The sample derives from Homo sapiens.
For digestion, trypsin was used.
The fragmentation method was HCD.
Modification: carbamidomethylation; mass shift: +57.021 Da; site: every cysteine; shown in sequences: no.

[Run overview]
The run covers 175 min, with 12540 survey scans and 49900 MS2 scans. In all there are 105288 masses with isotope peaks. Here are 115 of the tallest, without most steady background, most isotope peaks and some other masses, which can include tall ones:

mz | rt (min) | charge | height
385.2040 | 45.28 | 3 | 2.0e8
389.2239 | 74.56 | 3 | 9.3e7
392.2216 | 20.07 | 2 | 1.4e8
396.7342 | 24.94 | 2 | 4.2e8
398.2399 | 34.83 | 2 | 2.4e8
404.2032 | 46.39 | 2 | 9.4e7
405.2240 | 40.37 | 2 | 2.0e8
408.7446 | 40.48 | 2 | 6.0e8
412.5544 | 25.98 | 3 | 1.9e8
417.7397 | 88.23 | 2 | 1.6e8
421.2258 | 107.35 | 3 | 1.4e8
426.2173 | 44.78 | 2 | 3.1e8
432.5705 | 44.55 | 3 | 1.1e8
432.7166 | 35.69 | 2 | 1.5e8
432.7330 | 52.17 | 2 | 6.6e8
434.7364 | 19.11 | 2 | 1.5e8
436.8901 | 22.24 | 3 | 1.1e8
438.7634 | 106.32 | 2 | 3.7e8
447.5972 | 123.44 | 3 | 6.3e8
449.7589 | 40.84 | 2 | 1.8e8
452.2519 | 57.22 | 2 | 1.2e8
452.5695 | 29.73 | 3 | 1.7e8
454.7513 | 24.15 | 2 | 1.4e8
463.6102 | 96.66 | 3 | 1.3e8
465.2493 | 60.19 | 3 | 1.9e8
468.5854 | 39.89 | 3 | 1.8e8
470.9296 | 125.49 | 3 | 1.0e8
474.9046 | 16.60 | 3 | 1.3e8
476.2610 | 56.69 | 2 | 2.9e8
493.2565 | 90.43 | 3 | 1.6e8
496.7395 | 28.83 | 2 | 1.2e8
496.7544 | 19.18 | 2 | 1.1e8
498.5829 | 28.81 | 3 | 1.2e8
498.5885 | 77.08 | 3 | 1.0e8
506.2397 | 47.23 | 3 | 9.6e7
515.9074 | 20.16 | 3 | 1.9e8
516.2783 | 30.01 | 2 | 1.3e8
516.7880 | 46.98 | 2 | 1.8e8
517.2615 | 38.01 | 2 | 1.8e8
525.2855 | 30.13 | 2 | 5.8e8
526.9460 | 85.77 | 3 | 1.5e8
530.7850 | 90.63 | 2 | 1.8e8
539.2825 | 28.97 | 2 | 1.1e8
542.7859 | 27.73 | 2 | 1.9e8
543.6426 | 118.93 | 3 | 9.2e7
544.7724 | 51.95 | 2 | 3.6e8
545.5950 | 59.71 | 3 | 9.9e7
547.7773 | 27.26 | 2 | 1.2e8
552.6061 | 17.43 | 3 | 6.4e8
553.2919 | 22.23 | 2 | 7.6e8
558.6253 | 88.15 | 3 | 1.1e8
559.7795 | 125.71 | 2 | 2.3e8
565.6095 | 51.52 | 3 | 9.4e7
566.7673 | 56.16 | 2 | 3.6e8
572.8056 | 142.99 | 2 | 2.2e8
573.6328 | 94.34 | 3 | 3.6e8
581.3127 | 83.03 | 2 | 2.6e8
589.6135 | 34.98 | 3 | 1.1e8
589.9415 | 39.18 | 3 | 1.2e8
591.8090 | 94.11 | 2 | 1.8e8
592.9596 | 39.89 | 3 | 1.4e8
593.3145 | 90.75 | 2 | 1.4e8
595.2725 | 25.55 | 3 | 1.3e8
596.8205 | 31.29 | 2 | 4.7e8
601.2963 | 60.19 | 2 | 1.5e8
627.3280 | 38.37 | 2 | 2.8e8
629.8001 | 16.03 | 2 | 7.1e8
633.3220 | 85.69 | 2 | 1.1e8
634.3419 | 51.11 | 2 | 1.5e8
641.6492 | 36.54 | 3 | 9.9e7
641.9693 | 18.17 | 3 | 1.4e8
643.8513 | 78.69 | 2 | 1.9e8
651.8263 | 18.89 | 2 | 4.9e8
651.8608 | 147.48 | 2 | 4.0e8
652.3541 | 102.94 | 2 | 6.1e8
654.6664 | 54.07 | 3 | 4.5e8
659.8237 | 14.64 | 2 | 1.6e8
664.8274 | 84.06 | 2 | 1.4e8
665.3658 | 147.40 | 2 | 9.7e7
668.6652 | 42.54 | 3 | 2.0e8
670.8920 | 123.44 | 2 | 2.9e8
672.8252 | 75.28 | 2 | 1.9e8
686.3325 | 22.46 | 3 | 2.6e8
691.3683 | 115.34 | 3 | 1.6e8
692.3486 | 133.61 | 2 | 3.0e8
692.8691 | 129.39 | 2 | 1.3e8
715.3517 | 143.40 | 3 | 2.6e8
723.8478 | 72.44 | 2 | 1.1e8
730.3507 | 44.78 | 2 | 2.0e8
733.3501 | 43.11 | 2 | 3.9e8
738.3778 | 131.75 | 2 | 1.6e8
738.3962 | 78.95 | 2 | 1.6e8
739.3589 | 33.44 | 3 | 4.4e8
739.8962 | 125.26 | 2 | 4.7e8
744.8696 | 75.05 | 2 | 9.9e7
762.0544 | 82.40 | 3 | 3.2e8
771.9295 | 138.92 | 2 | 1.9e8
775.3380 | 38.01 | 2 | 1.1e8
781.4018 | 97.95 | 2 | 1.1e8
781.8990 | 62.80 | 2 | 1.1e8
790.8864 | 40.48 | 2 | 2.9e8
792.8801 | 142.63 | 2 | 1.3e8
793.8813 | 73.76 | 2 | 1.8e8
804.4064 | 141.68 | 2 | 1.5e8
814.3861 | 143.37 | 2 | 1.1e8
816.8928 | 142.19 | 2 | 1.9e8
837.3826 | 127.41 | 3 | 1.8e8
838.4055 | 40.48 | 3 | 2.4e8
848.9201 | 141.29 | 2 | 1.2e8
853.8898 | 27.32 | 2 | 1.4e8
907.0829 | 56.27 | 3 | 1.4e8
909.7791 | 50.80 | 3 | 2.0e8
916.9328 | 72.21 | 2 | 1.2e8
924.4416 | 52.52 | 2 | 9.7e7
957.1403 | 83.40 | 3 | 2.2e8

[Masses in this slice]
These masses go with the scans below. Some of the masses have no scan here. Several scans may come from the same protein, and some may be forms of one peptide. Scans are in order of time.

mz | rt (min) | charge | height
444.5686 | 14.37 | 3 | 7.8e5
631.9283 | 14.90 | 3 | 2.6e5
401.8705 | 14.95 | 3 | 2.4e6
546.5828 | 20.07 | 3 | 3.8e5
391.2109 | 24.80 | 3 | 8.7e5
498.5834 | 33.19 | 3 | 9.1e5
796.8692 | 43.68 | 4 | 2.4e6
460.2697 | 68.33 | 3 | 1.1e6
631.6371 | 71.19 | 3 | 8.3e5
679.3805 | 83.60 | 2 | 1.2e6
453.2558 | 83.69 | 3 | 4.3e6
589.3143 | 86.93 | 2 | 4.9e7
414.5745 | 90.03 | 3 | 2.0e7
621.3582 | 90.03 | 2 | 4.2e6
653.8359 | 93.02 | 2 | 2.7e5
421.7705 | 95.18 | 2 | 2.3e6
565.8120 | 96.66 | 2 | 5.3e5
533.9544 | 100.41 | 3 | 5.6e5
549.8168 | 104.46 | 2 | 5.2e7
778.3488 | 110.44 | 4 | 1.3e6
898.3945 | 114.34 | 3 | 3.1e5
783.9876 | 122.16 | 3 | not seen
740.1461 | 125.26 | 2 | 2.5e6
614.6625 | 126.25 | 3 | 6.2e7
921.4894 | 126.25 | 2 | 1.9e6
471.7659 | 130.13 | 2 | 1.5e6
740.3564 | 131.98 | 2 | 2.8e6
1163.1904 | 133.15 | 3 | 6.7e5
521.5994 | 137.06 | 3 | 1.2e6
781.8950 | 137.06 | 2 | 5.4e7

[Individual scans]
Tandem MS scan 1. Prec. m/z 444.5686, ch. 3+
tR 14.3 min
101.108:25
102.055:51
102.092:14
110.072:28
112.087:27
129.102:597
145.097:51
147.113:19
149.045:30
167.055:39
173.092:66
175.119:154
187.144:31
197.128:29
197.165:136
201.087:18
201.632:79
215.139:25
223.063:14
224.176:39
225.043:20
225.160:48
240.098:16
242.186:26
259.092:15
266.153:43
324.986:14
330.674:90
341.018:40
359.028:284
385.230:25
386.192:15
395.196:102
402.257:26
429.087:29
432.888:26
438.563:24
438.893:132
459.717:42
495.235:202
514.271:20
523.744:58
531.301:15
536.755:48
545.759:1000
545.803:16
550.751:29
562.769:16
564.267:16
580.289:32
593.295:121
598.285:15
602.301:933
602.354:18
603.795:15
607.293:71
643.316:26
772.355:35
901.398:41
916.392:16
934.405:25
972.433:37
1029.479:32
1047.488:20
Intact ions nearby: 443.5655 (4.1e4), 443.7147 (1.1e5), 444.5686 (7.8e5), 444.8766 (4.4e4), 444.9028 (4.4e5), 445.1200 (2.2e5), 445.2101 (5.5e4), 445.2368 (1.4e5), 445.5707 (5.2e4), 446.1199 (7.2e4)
Candidate: KLTAEEEEARR
Estimated confidence: almost certain, 99%
Runners-up: none found
Annotation:
- 545.76: y9^2
- 602.30: y10^2
- 495.24: y8^2
- 175.12: y1
- 438.89: precursor-NH3^3
- 593.30: y10-H2O^2
- 395.20: y6^2
- 330.67: y5^2
- 201.63: y3^2
- 173.09: internal TA
- 102.06: imm(E)
- 145.10: internal TA-CO
- 536.76: y9-H2O^2
- 225.16: b2-NH3
- 266.15: y4^2
- 459.72: y7^2
- 901.40: y7-NH3
- 224.18: b2-H2O
- 972.43: y8-NH3
- 772.36: y6-NH3
- 187.14: internal LT-CO
- 197.13: internal LT-H2O
- 112.09: imm(R-NH3)
- 402.26: y3
- 242.19: b2
- 643.32: y5-NH3
- 215.14: internal LT
- 101.11: a1
- 385.23: y3-NH3
- 438.56: precursor-H2O^3
- 514.27: y4-NH3
- 201.09: internal AE
- 531.30: y4
- 259.09: internal EE
- 386.19: y6-H2O^2

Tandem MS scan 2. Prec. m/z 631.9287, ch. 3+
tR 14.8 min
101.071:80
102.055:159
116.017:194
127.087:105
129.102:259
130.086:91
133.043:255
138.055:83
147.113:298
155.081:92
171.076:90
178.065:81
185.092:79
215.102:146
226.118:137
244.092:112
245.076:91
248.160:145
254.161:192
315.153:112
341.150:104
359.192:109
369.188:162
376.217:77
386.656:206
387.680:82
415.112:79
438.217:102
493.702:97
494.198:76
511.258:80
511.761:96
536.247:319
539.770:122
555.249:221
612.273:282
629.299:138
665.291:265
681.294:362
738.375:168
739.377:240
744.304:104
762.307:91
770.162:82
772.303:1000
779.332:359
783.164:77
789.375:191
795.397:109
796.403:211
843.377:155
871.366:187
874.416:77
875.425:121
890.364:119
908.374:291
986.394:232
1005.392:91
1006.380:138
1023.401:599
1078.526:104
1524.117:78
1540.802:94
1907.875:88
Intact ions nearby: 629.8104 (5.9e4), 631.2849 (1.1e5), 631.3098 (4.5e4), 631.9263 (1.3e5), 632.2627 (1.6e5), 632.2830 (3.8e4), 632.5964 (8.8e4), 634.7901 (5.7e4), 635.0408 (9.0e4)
Candidate: RPDGEGCVDENECQTK
Estimated confidence: almost certain, 99%
Runners-up: none found
Annotation:
- 772.30: b7
- 1023.40: y8
- 779.33: y6
- 536.25: y4
- 147.11: y1
- 908.37: y7
- 612.27: b6
- 665.29: y5
- 129.10: y1-H2O
- 133.04: imm(C(cam))
- 986.39: b9
- 555.25: b5
- 386.66: b7^2
- 254.16: b2
- 871.37: b8
- 369.19: b3
- 102.06: imm(E)
- 843.38: a8
- 215.10: internal VD
- 248.16: y2
- 1006.38: y8-NH3
- 890.36: y7-H2O
- 244.09: internal EN
- 359.19: y3-NH3
- 744.30: a7
- 493.70: b9^2
- 762.31: y6-NH3
- 1005.39: y8-H2O
- 130.09: y1-NH3
- 245.08: internal DE
- 101.07: imm(Q)
- 376.22: y3

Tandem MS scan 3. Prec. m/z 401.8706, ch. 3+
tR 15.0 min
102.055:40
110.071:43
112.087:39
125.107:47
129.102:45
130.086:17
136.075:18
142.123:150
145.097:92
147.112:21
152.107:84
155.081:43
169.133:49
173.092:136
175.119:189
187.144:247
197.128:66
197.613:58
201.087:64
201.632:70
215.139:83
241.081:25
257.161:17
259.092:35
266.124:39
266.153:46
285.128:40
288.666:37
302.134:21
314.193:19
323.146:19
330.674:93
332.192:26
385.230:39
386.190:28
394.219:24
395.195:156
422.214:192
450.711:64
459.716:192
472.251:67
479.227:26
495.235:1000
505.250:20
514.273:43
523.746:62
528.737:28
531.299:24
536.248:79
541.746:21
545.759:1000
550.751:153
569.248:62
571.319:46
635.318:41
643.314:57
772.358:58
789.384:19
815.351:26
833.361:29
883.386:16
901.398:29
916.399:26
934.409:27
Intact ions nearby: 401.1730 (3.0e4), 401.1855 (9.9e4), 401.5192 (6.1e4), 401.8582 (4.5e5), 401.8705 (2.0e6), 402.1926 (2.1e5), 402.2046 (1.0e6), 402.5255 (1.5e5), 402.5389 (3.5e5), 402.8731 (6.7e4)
Against scan 1, this peptide measures about 128.09 Da lighter. Shared peaks include that scan's y3^2, y4, y4^2, y5^2, y6^2, y7^2, y8^2 and y9^2.
Candidate: LTAEEEEARR
Estimated confidence: almost certain, 99%
Runners-up: none found
Annotation:
- 495.24: y8^2
- 545.76: y9^2
- 187.14: a2
- 459.72: y7^2
- 175.12: y1
- 395.20: y6^2
- 173.09: internal TA
- 330.67: y5^2
- 145.10: internal TA-CO
- 215.14: b2
- 201.63: y3^2
- 197.13: b2-H2O
- 201.09: internal AE
- 450.71: y7-H2O^2
- 772.36: y6-NH3
- 643.31: y5-NH3
- 266.15: y4^2
- 514.27: y4-NH3
- 155.08: internal TA-H2O
- 102.06: imm(E)
- 112.09: imm(R-NH3)
- 385.23: y3-NH3
- 259.09: internal EE
- 901.40: y7-NH3
- 386.19: y6-H2O^2
- 241.08: internal EE-H2O
- 531.30: y4
- 302.13: internal TAE
- 789.38: y6
- 314.19: y2-NH3

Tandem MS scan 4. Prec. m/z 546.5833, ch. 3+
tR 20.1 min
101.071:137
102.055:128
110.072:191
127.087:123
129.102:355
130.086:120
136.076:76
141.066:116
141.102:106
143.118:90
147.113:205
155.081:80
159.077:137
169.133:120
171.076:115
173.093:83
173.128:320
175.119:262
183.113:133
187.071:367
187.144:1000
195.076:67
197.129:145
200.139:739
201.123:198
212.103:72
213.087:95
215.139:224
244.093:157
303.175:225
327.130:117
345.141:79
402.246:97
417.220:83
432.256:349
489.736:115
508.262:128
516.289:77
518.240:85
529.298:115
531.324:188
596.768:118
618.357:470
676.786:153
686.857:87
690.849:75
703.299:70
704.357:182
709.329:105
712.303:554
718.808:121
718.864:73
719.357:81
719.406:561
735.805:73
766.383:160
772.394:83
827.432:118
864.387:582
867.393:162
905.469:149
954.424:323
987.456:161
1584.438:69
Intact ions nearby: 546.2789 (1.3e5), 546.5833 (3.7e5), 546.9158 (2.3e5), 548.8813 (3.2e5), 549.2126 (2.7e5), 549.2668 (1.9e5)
Candidate: TLACTHSSAYENQR
Estimated confidence: almost certain, 99%
Runners-up: none found
Annotation:
- 187.14: a2
- 712.30: y12^2
- 954.42: y8
- 175.12: y1
- 303.18: y2
- 215.14: b2
- 110.07: imm(H)
- 867.39: y7
- 676.79: y11^2
- 197.13: b2-H2O
- 101.07: imm(Q)
- 102.06: imm(E)
- 596.77: y10^2
- 709.33: y5
- 417.22: y3
- 136.08: imm(Y)
- 703.30: y12-H2O^2

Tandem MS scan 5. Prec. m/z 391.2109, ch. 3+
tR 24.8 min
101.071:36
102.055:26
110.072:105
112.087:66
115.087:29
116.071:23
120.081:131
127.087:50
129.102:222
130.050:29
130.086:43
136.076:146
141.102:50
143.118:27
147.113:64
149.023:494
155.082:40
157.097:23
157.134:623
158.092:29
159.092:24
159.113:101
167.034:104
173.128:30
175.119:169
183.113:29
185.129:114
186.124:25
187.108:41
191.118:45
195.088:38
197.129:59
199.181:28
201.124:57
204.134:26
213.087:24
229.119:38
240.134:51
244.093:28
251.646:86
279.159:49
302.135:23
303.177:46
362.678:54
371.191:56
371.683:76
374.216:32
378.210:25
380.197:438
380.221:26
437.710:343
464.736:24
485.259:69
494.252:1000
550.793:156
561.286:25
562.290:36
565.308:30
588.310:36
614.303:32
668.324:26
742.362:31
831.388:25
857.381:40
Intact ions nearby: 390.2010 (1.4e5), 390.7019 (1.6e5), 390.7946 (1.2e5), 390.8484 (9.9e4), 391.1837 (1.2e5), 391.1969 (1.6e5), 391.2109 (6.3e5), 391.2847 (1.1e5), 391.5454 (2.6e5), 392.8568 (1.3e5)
Candidate: ALLDQEGNRR
Estimated confidence: almost certain, 99%
Runners-up: none found
Annotation:
- 494.25: y8^2
- 157.13: a2
- 380.20: y6^2
- 437.71: y7^2
- 175.12: y1
- 550.79: y9^2
- 185.13: b2
- 251.65: y4^2
- 371.68: y6-NH3^2
- 485.26: y4-NH3
- 112.09: imm(R-NH3)
- 201.12: internal LD-CO
- 371.19: y6-H2O^2
- 857.38: y7-NH3
- 229.12: internal LD
- 101.07: imm(Q)
- 614.30: y5-NH3
- 742.36: y6-NH3
- 158.09: y1-NH3
- 244.09: internal DQ
- 102.06: imm(E)

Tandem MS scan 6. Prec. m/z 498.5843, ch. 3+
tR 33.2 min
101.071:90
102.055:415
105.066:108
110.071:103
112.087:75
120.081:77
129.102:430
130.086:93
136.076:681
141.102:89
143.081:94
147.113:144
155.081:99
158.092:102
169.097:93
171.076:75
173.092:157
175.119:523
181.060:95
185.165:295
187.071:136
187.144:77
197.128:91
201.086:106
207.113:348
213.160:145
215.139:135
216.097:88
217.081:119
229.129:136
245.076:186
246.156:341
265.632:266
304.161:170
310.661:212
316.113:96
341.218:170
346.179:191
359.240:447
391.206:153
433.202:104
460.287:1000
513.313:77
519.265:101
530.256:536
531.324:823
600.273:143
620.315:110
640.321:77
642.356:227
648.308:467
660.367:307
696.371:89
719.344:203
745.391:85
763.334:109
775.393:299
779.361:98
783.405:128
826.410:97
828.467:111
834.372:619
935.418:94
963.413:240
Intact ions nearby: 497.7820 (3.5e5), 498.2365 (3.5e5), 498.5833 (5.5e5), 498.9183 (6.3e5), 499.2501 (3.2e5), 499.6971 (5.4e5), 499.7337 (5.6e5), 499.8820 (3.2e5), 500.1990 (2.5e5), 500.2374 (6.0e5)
Candidate: AYRQEADEATLAR
Estimated confidence: almost certain, 99%
Runners-up: none found
Annotation:
- 460.29: y4
- 531.32: y5
- 136.08: imm(Y)
- 834.37: b7
- 175.12: y1
- 648.31: b5
- 359.24: y3
- 102.06: imm(E)
- 207.11: a2
- 246.16: y2
- 660.37: y6
- 775.39: y7
- 963.41: b8
- 642.36: y6-H2O
- 719.34: b6
- 245.08: internal DE
- 173.09: internal AT
- 391.21: b3
- 187.07: internal AD
- 229.13: y2-NH3
- 215.14: internal TL
- 217.08: internal DE-CO
- 620.32: a5
- 201.09: internal EA
- 158.09: y1-NH3
- 519.27: b4
- 155.08: internal AT-H2O
- 316.11: internal EAD
- 935.42: a8
- 197.13: internal TL-H2O
- 101.07: imm(Q)
- 187.14: internal TL-CO
- 513.31: y5-H2O
- 112.09: imm(R-NH3)

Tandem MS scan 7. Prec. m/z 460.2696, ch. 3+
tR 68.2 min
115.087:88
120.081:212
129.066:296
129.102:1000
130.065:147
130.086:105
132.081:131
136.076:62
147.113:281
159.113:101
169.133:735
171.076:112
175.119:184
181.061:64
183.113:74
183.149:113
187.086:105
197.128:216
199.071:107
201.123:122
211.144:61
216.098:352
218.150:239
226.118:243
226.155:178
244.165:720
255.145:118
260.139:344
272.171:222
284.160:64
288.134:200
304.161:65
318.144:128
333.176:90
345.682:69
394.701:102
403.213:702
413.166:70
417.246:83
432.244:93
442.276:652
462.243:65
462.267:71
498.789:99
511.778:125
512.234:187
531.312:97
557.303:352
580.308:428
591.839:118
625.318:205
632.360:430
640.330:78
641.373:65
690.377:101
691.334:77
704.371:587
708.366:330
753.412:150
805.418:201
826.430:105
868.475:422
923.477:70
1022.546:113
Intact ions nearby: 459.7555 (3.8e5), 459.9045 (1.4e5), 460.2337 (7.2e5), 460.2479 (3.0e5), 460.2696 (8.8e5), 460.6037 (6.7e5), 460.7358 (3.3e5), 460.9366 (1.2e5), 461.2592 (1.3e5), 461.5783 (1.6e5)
Candidate: PVSVKPGEEVIPK
Estimated confidence: almost certain, 99%
Runners-up: none found
Annotation:
- 129.10: y1-H2O
- 169.13: a2
- 244.17: y2
- 868.48: y8
- 147.11: y1
- 197.13: b2
- 625.32: internal PGEEVI
- 512.23: internal PGEEV
- 226.16: y2-H2O
- 753.41: y7-H2O
- 511.78: b10^2
- 591.84: y11^2
- 1022.55: b10
- 130.09: y1-NH3
- 498.79: y9^2
- 413.17: internal PGEE
- 923.48: b9
- 462.24: b9^2
- 641.37: y12^2
- 284.16: b3

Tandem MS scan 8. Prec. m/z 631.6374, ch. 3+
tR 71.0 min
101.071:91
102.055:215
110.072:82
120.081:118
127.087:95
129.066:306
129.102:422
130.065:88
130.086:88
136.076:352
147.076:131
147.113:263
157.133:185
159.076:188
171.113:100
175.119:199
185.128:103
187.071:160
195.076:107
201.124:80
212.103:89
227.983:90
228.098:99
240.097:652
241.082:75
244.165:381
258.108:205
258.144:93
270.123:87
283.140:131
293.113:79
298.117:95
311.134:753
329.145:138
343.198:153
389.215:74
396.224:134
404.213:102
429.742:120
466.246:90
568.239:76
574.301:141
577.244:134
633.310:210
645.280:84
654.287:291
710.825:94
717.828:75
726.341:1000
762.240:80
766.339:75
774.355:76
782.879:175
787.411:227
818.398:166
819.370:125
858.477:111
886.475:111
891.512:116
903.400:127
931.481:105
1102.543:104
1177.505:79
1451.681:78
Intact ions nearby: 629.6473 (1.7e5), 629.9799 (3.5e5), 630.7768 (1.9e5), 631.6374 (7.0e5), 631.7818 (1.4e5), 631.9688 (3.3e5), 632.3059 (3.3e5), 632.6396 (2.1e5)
Candidate: EQAIGEYEDLRAENQK
Estimated confidence: almost certain, 99%
Runners-up: none found
Annotation:
- 726.34: y12^2
- 311.13: b3-H2O
- 240.10: b2-H2O
- 129.10: y1-H2O
- 136.08: imm(Y)
- 147.11: y1
- 102.06: a1
- 633.31: y10^2
- 258.11: b2
- 159.08: internal GE-CO
- 157.13: internal AI-CO
- 782.88: y13^2
- 818.40: y14^2
- 187.07: internal GE
- 329.15: b3
- 429.74: y7^2
- 858.48: y7
- 1102.54: y9
- 185.13: internal AI
- 171.11: internal IG
- 258.14: y2-NH3
- 101.07: imm(Q)
- 130.09: y1-NH3
- 293.11: internal EY
- 1451.68: y12
- 241.08: b2-NH3
- 717.83: y12-NH3^2
- 389.22: y3

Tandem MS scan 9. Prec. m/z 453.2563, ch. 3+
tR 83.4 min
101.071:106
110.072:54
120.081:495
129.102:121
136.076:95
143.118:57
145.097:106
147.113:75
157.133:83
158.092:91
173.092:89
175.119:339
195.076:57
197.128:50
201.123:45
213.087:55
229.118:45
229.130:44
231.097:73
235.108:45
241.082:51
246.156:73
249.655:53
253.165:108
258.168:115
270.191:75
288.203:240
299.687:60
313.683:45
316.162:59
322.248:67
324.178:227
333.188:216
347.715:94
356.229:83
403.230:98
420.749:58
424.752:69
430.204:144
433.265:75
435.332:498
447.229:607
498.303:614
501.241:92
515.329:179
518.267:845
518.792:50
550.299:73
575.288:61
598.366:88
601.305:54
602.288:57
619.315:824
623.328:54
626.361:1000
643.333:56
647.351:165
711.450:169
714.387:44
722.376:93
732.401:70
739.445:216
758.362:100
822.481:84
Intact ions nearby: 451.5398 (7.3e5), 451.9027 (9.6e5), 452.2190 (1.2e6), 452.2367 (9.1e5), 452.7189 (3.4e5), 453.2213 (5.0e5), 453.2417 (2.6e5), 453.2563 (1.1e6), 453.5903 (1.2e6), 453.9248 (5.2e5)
Candidate: LRLDQLTANSAR
Estimated confidence: almost certain, 99%
Runners-up: none found
Annotation:
- 626.36: b5
- 518.27: y5
- 619.32: y6
- 498.30: b4
- 447.23: y4
- 175.12: y1
- 739.45: b6
- 333.19: y3
- 711.45: a6
- 430.20: y4-NH3
- 253.17: b2-NH3
- 145.10: internal TA-CO
- 101.07: imm(Q)
- 501.24: y5-NH3
- 158.09: y1-NH3
- 173.09: internal TA
- 598.37: a5
- 822.48: b7-H2O
- 270.19: b2
- 246.16: y2
- 732.40: y7
- 316.16: y3-NH3
- 420.75: b7^2
- 602.29: y6-NH3
- 601.31: y6-H2O
- 249.66: b4^2
- 201.12: internal LD-CO
- 313.68: b5^2
- 229.12: internal LD
- 714.39: y7-H2O
- 229.13: y2-NH3

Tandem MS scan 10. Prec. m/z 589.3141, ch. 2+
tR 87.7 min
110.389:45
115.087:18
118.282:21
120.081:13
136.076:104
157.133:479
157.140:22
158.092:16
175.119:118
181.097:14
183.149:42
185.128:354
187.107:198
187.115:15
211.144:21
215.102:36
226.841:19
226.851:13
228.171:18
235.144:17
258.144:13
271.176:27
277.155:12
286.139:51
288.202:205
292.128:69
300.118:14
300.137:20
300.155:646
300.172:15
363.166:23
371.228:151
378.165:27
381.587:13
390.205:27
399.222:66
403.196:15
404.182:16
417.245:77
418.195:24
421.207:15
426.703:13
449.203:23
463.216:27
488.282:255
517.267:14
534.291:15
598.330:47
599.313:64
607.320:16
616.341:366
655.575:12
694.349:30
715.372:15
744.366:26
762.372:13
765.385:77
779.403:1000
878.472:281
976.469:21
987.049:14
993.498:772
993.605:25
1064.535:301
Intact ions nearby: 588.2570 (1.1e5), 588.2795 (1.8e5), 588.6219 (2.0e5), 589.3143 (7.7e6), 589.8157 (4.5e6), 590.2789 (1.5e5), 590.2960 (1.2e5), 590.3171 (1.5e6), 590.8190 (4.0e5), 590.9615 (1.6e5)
Candidate: LADVYQAELR
Estimated confidence: almost certain, 99%
Runners-up: none found
Annotation:
- 779.40: y6
- 993.50: y8
- 300.16: b3
- 157.13: a2
- 616.34: y5
- 185.13: b2
- 1064.54: y9
- 878.47: y7
- 488.28: y4
- 288.20: y2
- 187.11: internal DV-CO
- 371.23: a4
- 175.12: y1
- 136.08: imm(Y)
- 417.25: y3
- 292.13: internal YQ
- 399.22: b4
- 599.31: y5-NH3
- 286.14: internal ADV
- 598.33: y5-H2O
- 215.10: internal DV
- 271.18: y2-NH3
- 378.17: internal DVY
- 390.21: y6^2
- 363.17: internal YQA
- 449.20: internal ADVY
- 976.47: y8-NH3
- 158.09: y1-NH3
- 762.37: y6-NH3

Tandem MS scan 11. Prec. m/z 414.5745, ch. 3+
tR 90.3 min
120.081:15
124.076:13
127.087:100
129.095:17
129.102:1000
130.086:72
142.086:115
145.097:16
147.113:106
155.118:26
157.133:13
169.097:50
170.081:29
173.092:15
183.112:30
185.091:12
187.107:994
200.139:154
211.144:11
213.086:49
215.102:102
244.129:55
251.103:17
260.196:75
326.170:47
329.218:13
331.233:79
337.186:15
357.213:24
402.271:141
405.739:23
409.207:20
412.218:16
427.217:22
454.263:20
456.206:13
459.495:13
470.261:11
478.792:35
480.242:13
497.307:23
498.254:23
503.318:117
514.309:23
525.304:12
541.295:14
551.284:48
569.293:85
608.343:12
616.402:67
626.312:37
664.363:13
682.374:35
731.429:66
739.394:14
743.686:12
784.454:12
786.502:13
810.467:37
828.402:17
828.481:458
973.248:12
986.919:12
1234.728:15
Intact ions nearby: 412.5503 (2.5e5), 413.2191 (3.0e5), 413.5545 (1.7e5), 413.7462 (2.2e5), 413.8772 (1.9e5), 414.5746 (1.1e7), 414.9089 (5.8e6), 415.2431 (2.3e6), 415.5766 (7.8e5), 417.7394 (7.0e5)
Candidate: DVAKPDLTAALK
Estimated confidence: almost certain, 99%
Runners-up: none found
Annotation:
- 129.10: y1-H2O
- 187.11: a2
- 828.48: y8
- 200.14: internal AK
- 402.27: y4
- 503.32: y5
- 147.11: y1
- 215.10: b2
- 569.29: internal PDLTAA
- 331.23: y3
- 260.20: y2
- 130.09: y1-NH3
- 616.40: y6
- 731.43: y7
- 244.13: internal TAA
- 213.09: internal PD
- 326.17: internal PDL
- 810.47: y8-H2O
- 626.31: b6
- 478.79: y9^2
- 357.21: y7-H2O^2
- 498.25: internal PDLTA
- 405.74: y8-H2O^2
- 514.31: y10^2
- 427.22: internal PDLT
- 454.26: internal KPDL
- 145.10: internal TA-CO
- 412.22: internal AKPD
- 173.09: internal TA
- 739.39: b7
- 185.09: internal PD-CO

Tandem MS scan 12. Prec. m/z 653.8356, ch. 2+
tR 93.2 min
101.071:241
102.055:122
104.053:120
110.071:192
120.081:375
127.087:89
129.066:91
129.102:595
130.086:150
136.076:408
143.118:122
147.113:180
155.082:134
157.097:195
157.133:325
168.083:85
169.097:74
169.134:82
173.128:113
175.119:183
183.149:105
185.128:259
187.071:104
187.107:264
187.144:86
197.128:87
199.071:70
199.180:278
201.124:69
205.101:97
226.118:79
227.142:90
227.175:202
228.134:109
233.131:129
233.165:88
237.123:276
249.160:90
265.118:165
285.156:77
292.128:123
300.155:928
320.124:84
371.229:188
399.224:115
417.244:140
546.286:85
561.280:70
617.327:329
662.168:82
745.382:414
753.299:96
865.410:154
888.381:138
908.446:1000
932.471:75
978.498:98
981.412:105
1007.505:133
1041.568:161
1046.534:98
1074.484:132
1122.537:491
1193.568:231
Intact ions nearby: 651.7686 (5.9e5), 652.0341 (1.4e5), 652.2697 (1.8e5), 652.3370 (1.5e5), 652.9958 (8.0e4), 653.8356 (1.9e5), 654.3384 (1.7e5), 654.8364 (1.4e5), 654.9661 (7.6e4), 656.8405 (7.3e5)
Compared with scan 10, the neutral mass is about 129.04 Da heavier. Recurring here: that scan's b2, b3 and b4. Moved by the same mass: that scan's y2 to 417.24 (y3 here), y3 to 546.29 (y4 here), y4 to 617.33 (y5 here), y5 to 745.38 (y6 here), y6 to 908.45 (y7 here).
Candidate: LADVYQAELRE
Estimated confidence: almost certain, 99%
Runners-up: none found
Annotation:
- 908.45: y7
- 300.16: b3
- 1122.54: y9
- 745.38: y6
- 136.08: imm(Y)
- 617.33: y5
- 157.13: a2
- 185.13: b2
- 101.07: imm(Q)
- 1193.57: y10
- 371.23: a4
- 417.24: y3
- 1007.51: y8
- 292.13: internal YQ
- 102.06: imm(E)
- 399.22: b4
- 187.07: internal AD
- 546.29: y4

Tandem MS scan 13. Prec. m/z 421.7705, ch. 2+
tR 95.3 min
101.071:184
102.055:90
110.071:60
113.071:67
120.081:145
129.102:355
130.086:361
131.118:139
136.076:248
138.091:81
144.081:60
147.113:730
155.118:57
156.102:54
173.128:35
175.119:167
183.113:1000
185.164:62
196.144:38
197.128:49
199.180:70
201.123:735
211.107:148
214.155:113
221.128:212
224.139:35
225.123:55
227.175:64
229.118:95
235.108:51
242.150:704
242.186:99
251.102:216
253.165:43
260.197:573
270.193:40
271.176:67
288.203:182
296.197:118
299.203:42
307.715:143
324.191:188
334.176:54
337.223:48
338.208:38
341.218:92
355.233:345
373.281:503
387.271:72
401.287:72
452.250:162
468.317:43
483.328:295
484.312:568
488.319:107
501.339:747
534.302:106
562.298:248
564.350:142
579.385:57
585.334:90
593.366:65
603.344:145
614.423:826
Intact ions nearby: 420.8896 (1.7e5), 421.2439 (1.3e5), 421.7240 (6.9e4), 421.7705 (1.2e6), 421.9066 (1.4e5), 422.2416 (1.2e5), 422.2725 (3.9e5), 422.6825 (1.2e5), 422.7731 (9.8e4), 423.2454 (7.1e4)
Candidate: EVIQILK
Estimated confidence: highly likely, 85%
Runners-up: EVIQLIK [less likely, 15%]
Annotation for the leading candidate:
- 614.42: y5
- 501.34: y4
- 201.12: a2
- 147.11: y1
- 242.15: internal IQ
- 260.20: y2
- 484.31: y4-NH3
- 373.28: y3
- 130.09: y1-NH3
- 129.10: y1-H2O
- 355.23: internal IQI
- 483.33: y4-H2O
- 324.19: b3-H2O
- 101.07: imm(Q)
- 452.25: b4-H2O
- 211.11: b2-H2O
- 307.72: y5^2
- 214.16: internal IQ-CO
- 242.19: y2-H2O
- 229.12: b2
- 341.22: internal VIQ
- 102.06: a1
- 199.18: internal IL-CO
- 227.18: internal IL
- 468.32: internal IQIL
- 299.20: y5-NH3^2
Probable co-eluting peptide: LRYEVDTVLR, 3+, precursor 421.91. Ions: y1 175.12, b2 270.19, y2 288.20, y3 387.27, y4 488.32, b4 562.30, y5 603.34

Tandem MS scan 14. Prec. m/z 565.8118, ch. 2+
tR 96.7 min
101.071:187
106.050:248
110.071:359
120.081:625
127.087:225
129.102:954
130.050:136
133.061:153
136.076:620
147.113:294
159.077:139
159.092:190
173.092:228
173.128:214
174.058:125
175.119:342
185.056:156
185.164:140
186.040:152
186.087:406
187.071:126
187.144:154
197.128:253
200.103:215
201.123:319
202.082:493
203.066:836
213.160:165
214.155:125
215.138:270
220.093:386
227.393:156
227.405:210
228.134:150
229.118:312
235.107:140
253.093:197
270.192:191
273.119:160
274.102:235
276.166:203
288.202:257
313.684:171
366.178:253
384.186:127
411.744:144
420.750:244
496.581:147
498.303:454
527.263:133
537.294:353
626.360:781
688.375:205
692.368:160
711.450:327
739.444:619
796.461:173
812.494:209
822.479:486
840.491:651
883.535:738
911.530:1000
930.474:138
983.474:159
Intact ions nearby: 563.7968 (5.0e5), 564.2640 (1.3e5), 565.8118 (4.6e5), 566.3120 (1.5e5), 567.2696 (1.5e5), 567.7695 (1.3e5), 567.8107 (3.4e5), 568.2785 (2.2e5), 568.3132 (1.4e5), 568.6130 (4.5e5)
Against scan 9, the neutral mass is about 227.14 Da lighter. Shared peaks include scan 9's b2, b4, b5, b5^2, b6 and b7^2. Moved by the same mass: that scan's y3 to 106.05 (y1 here), y4 to 220.09 (y2 here).
Candidate: LRLDQLTANS
Estimated confidence: almost certain, 99%
Runners-up: none found
Annotation:
- 911.53: b8
- 203.07: y2-NH3
- 626.36: b5
- 883.54: a8
- 840.49: b7
- 739.44: b6
- 202.08: y2-H2O
- 822.48: b7-H2O
- 498.30: b4
- 220.09: y2
- 711.45: a6
- 106.05: y1
- 420.75: b7^2
- 274.10: y3-NH3
- 812.49: a7
- 270.19: b2
- 101.07: imm(Q)
- 313.68: b5^2
- 273.12: y3-H2O
- 411.74: b7-H2O^2

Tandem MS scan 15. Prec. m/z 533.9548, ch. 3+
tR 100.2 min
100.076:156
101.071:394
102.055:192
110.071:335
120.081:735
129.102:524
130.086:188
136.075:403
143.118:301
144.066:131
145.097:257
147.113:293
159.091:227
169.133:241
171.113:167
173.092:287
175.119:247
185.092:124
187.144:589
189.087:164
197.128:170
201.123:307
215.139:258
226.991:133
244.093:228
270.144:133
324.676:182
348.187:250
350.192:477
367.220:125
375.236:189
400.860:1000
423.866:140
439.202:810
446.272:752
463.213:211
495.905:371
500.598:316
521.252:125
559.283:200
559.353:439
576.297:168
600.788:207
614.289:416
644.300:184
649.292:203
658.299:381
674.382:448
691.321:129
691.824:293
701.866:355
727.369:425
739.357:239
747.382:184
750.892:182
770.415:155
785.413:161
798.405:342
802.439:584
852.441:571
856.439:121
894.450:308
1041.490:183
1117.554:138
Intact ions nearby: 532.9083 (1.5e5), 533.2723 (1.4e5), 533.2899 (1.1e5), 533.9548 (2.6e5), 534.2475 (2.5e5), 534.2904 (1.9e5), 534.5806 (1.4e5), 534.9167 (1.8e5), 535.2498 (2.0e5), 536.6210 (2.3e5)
Candidate: VERDNLAQDLATVR
Estimated confidence: almost certain, 99%
Runners-up: none found
Annotation:
- 446.27: y4
- 802.44: y7
- 674.38: y6
- 559.35: y5
- 727.37: b6
- 614.29: b5
- 101.07: imm(Q)
- 798.41: b7
- 201.12: a2
- 175.12: y1
- 102.06: imm(E)
- 375.24: y3
- 1041.49: b9
- 750.89: y13^2
- 785.41: y7-NH3
- 770.42: a7
- 521.25: b9^2
- 856.44: y8-NH3

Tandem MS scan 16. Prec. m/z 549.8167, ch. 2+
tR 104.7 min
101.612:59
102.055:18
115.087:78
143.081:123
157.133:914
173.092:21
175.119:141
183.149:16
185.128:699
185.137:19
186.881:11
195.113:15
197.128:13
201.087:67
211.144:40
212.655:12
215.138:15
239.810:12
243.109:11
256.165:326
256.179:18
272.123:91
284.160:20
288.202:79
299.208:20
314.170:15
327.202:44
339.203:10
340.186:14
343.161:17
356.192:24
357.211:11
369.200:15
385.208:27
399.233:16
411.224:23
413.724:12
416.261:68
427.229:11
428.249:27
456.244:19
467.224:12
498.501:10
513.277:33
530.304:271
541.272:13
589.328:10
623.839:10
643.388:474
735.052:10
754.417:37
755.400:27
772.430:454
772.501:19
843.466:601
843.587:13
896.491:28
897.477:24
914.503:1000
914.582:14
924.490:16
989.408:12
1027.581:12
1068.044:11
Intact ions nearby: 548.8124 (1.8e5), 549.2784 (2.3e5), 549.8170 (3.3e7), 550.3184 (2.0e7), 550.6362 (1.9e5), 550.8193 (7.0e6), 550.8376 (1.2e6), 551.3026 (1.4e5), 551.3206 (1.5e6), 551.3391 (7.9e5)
Candidate: ALAAELNQLR
Estimated confidence: almost certain, 99%
Runners-up: none found
Annotation:
- 914.50: y8
- 157.13: a2
- 185.13: b2
- 843.47: y7
- 643.39: y5
- 772.43: y6
- 256.17: b3
- 530.30: y4
- 175.12: y1
- 143.08: internal AA
- 272.12: internal AAE
- 288.20: y2
- 115.09: internal AA-CO
- 416.26: y3
- 201.09: internal AE
- 327.20: b4
- 754.42: y6-H2O
- 513.28: y4-NH3
- 896.49: y8-H2O
- 428.25: a5
- 755.40: y6-NH3
- 385.21: internal LAAE
- 356.19: internal LNQ
- 897.48: y8-NH3
- 173.09: internal AE-CO
- 299.21: a4
- 456.24: b5
- 102.06: imm(E)
- 399.23: y3-NH3
- 314.17: internal AEL
- 413.72: y7-NH3^2
- 1027.58: y9
- 243.11: internal NQ

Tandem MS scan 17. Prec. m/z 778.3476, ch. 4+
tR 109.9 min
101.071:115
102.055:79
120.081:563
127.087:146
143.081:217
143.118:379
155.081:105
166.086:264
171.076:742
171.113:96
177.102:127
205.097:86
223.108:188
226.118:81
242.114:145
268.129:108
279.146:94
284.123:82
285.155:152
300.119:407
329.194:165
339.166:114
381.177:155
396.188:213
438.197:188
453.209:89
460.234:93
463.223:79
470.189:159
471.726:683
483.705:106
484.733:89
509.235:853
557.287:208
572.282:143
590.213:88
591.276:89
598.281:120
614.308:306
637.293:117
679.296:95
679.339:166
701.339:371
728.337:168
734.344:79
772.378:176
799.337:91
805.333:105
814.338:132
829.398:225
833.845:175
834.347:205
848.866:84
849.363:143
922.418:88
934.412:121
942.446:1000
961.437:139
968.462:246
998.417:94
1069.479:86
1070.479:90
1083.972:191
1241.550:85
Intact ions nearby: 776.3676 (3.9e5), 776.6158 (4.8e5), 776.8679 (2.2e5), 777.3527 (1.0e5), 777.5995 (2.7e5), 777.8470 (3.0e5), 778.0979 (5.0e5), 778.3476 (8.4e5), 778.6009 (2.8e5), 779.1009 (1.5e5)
Candidate: unknown

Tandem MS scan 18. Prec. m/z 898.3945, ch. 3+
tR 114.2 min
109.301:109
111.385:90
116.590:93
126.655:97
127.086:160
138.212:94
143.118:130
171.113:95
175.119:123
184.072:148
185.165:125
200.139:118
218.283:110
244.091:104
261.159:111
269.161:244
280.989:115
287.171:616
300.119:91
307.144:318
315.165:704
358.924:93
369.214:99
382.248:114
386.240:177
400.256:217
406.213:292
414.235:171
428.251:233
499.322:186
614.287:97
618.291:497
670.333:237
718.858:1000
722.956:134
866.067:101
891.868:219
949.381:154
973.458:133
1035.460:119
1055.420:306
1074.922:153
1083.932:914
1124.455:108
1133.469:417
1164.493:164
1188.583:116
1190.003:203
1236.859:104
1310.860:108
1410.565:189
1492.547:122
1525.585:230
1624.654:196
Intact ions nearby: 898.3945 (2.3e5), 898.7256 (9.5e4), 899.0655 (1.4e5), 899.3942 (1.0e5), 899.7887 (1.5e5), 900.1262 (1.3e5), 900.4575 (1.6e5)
Candidate: GSGIIVGPDDSAVDMDECKEPDVCK
Estimated confidence: almost certain, 99%
Runners-up: none found
Annotation:
- 1083.93: y19^2
- 315.17: b4
- 287.17: a4
- 618.29: y5
- 1133.47: y20^2
- 307.14: y2
- 1055.42: y18^2
- 406.21: y3
- 428.25: b5
- 1525.59: y12
- 891.87: y15^2
- 400.26: a5
- 1190.00: y21^2
- 1624.65: y13
- 1410.57: y11
- 1164.49: y9
- 949.38: y16^2
- 1074.92: y19-H2O^2
- 184.07: b3-H2O
- 143.12: internal GI-CO
- 1035.46: y8
- 1124.46: y20-H2O^2
- 171.11: internal GI

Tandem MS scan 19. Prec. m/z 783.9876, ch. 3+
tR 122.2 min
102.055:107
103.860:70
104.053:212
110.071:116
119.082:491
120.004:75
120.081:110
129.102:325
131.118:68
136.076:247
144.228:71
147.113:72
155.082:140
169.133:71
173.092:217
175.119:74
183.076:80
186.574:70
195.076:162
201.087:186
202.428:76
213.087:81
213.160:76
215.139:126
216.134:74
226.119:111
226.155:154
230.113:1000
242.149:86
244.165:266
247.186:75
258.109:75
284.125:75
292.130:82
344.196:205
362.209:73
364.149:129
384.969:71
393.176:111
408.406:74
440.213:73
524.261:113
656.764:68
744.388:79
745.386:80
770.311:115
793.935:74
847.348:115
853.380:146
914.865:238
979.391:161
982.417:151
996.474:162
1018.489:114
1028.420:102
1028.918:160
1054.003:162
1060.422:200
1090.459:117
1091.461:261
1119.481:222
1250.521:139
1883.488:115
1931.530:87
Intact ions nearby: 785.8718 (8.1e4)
Candidate: TQYEAM[Oxidation]ASSN[Deamidated]MHEAEEWYR
Estimated confidence: highly likely, 90%
Runners-up: none found
Annotation:
- 230.11: b2
- 136.08: imm(Y)
- 914.87: y15^2
- 1119.48: y8
- 104.05: imm(M)
- 979.39: y16^2
- 982.42: y7
- 853.38: y6
- 1250.52: y9
- 364.15: internal YEA
- 110.07: imm(H)
- 770.31: y12^2
- 524.26: y3
- 393.18: b3
- 102.06: imm(E)
- 213.09: b2-NH3
- 175.12: y1

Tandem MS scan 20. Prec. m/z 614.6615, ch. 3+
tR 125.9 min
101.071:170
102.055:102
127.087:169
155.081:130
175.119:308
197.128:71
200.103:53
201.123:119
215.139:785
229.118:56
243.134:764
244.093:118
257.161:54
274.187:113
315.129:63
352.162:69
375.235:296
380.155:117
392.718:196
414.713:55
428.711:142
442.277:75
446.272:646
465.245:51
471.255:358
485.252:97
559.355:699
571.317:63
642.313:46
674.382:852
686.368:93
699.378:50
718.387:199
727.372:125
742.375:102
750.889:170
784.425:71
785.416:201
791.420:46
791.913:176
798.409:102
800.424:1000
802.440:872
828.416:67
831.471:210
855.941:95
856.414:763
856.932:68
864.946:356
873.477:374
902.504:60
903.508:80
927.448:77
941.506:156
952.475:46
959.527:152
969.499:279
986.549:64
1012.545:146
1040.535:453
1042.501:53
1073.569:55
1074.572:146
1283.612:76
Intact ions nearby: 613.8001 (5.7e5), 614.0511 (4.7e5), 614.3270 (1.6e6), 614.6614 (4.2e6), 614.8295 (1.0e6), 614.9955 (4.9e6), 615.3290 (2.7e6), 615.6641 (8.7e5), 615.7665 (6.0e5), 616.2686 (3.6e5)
Compared with scan 15, the neutral mass is about 242.12 Da heavier. Recurring here: scan 15's y1, y3, y4, y5, y6, y7 and y13^2. Shifted by that mass, divided by the ion's charge: that scan's b5 to 856.41 (b7 here), b6 to 969.50 (b8 here), b7 to 1040.54 (b9 here), b9 to 1283.61 (b11 here), b9^2 to 642.31 (b11^2 here).
Candidate: LEVERDNLAQDLATVR
Estimated confidence: almost certain, 99%
Runners-up: none found
Annotation:
- 800.42: y14^2
- 802.44: y7
- 674.38: y6
- 215.14: a2
- 243.13: b2
- 856.41: b7
- 559.36: y5
- 446.27: y4
- 1040.54: b9
- 873.48: y8
- 864.95: y15^2
- 175.12: y1
- 375.24: y3
- 969.50: b8
- 785.42: y7-NH3
- 392.72: y7-H2O^2
- 791.91: y14-NH3^2
- 101.07: imm(Q)
- 750.89: y13^2
- 941.51: a8
- 1012.55: a9
- 428.71: b7^2
- 201.12: internal TV
- 244.09: internal QD
- 274.19: y2
- 102.06: imm(E)
- 742.38: b6
- 485.25: b8^2
- 855.94: y15-H2O^2
- 686.37: y12^2
- 1283.61: b11
- 784.43: y7-H2O
- 828.42: a7
- 315.13: internal AQD
- 229.12: internal EV
- 257.16: y2-NH3
- 200.10: internal AQ
- 642.31: b11^2
- 952.48: b8-NH3
- 791.42: y14-H2O^2

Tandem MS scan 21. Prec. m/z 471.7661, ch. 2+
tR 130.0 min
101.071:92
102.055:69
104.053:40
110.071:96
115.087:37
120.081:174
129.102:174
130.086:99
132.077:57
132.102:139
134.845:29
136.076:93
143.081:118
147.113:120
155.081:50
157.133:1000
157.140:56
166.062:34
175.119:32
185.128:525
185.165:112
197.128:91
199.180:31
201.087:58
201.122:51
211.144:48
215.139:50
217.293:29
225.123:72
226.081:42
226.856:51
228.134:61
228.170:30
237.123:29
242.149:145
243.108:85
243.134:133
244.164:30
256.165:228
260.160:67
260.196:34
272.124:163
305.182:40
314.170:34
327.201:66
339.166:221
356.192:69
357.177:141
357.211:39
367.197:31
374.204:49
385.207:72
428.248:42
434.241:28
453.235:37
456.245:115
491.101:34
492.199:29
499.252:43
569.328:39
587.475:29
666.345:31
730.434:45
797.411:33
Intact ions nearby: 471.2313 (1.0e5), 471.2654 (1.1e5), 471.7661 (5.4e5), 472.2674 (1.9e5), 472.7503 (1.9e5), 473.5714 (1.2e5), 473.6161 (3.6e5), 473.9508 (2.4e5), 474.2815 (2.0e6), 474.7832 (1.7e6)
Relative to scan 16, this peptide measures about 156.10 Da lighter. Recurring here: scan 16's b2, b3, b4 and b5. Shifted by that mass: that scan's y2 to 132.10 (y1 here), y3 to 260.16 (y2 here), y4 to 374.20 (y3 here).
Candidate: ALAAELNQL
Estimated confidence: almost certain, 99%
Runners-up: none found
Annotation:
- 157.13: a2
- 185.13: b2
- 256.17: b3
- 272.12: internal AAE
- 242.15: y2-H2O
- 357.18: y3-NH3
- 132.10: y1
- 243.13: y2-NH3
- 143.08: internal AA
- 456.25: b5
- 101.07: imm(Q)
- 243.11: internal NQ
- 385.21: internal LAAE
- 102.06: imm(E)
- 356.19: y3-H2O
- 260.16: y2
- 327.20: b4
- 228.13: internal LN
- 201.09: internal AE
- 374.20: y3
- 428.25: a5
- 569.33: b6
- 115.09: internal AA-CO
- 314.17: internal AEL
- 666.35: b7-NH3
- 228.17: a3

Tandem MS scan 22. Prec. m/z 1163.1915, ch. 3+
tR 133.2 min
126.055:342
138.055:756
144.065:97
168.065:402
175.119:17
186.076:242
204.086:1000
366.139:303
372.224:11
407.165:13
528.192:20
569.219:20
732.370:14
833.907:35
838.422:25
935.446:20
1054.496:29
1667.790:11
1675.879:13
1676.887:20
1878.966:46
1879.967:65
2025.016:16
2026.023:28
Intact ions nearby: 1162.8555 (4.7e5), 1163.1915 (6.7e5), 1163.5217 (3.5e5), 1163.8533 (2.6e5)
Candidate: VLPVN[Glycan:HexNAc5Hex4Fuc1]VTDYCQLVR as its M+2 isotope
Estimated confidence: highly likely, 90%
Runners-up: none found
Annotation:
- 204.09: HexNAc oxonium
- 138.06: HexNAc fragment oxonium
- 168.07: HexNAc-2H2O oxonium
- 366.14: HexHexNAc oxonium
- 186.08: HexNAc-H2O oxonium
- 144.07: HexNAc fragment oxonium
- 1879.97: Y1 M+1
- 1878.97: Y1
- 1054.50: y8
- 2026.02: Y1+Fuc M+1
- 838.42: y6
- 528.19: Hex2HexNAc oxonium
- 1676.89: Y0 M+1
- 935.45: y7-H2O
- 175.12: y1
- 2025.02: Y1+Fuc
- 732.37: y12^2
- 1675.88: Y0

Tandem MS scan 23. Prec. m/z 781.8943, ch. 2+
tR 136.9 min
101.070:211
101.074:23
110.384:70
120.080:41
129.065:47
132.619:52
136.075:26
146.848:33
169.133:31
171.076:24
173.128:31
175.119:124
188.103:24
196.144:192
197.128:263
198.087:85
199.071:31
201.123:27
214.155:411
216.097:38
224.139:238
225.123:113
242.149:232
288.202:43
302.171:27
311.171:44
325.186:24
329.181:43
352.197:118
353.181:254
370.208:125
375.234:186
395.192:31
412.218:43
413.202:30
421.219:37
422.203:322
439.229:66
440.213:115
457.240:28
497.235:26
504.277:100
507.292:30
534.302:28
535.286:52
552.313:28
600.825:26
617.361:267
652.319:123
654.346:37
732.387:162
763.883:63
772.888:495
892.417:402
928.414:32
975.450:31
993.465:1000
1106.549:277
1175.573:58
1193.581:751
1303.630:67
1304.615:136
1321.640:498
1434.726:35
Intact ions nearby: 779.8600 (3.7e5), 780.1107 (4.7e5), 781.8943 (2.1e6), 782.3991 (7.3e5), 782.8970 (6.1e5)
Candidate: QLQSLTCDLESLR
Estimated confidence: almost certain, 99%
Runners-up: none found
Annotation:
- 993.47: y8
- 1193.58: y10
- 1321.64: y11
- 772.89: precursor-H2O^2
- 214.16: a2
- 892.42: y7
- 1106.55: y9
- 617.36: y5
- 353.18: b3-NH3
- 224.14: b2-H2O
- 242.15: b2
- 101.07: a1
- 375.23: y3
- 732.39: y6
- 1304.62: y11-NH3
- 370.21: b3
- 175.12: y1
- 652.32: y11-H2O^2
- 352.20: b3-H2O
- 440.21: b4-NH3
- 225.12: b2-NH3
- 504.28: y4
- 198.09: internal QS-H2O
- 1303.63: y11-H2O
- 439.23: b4-H2O
- 1175.57: y10-H2O
- 311.17: internal LQS-H2O
- 288.20: y2
- 329.18: internal LQS
- 216.10: internal QS
- 654.35: b6-NH3
- 1434.73: y12
- 928.41: b8-H2O
- 173.13: internal SL-CO
- 975.45: y8-H2O
- 457.24: b4
- 552.31: b5-H2O
- 201.12: internal SL
- 302.17: internal SLT
- 497.24: y8^2
- 188.10: internal QS-CO

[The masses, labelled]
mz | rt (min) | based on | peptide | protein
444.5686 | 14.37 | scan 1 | KLTAEEEEARR | SLC8A2
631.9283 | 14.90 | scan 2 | RPDGEGCVDENECQTK | FBN1
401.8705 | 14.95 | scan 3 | LTAEEEEARR | SLC8A2
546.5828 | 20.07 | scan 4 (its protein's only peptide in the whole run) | TLACTHSSAYENQR | MROH1 (rests on one peptide)
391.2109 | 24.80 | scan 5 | ALLDQEGNRR | RASGRP2
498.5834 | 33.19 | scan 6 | AYRQEADEATLAR | GFAP
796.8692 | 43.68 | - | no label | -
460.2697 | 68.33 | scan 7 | PVSVKPGEEVIPK | AKR1C1 (or a close relative)
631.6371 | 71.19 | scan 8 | EQAIGEYEDLRAENQK | SHTN1
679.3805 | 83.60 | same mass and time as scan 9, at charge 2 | LRLDQLTANSAR | GFAP
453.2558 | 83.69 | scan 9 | LRLDQLTANSAR | GFAP
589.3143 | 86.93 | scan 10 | LADVYQAELR | GFAP
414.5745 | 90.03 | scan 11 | DVAKPDLTAALK | GFAP
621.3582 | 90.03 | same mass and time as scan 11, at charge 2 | DVAKPDLTAALK | GFAP
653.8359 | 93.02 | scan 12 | LADVYQAELRE | GFAP
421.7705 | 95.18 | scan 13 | EVIQILK | SLC8A2 (or a close relative)
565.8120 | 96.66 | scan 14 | LRLDQLTANS | GFAP
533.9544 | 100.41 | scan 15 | VERDNLAQDLATVR | GFAP
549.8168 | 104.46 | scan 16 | ALAAELNQLR | GFAP
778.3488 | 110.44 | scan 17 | no label | -
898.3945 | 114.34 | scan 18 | GSGIIVGPDDSAVDMDECKEPDVCK | FBN1
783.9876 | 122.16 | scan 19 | TQYEAM[Oxidation]ASSN[Deamidated]MHEAEEWYR | GFAP
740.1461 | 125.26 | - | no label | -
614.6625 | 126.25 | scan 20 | LEVERDNLAQDLATVR | GFAP
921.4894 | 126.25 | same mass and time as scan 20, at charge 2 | LEVERDNLAQDLATVR | GFAP
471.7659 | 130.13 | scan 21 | ALAAELNQL | GFAP
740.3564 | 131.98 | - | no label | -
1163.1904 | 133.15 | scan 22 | VLPVN[Glycan:HexNAc5Hex4Fuc1]VTDYCQLVR as its M+2 isotope | FBN1
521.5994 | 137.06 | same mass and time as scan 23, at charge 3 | QLQSLTCDLESLR | GFAP
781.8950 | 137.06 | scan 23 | QLQSLTCDLESLR | GFAP

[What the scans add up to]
- Scans 1, 3 and 13: 3 peptides of Sodium/calcium exchanger 2 (SLC8A2, Q9UPR5). These scans cover residues 314-320 and 634-644 of its 921 residues. 1 of the peptides could also come from a close relative.
- Scans 2, 18 and 22: 3 peptides of Fibrillin-1 (FBN1, P35555). These scans cover residues 444-457, 2114-2138 and 2283-2298 of its 2871 residues.
- Scans 6, 9, 10, 11, 12, 14, 15, 16, 19, 20, 21 and 23: 12 peptides of Glial fibrillary acidic protein (GFAP, P14136). These scans cover residues 96-105, 112-122, 125-152, 171-183, 225-236, 240-258 and 288-300 of its 432 residues.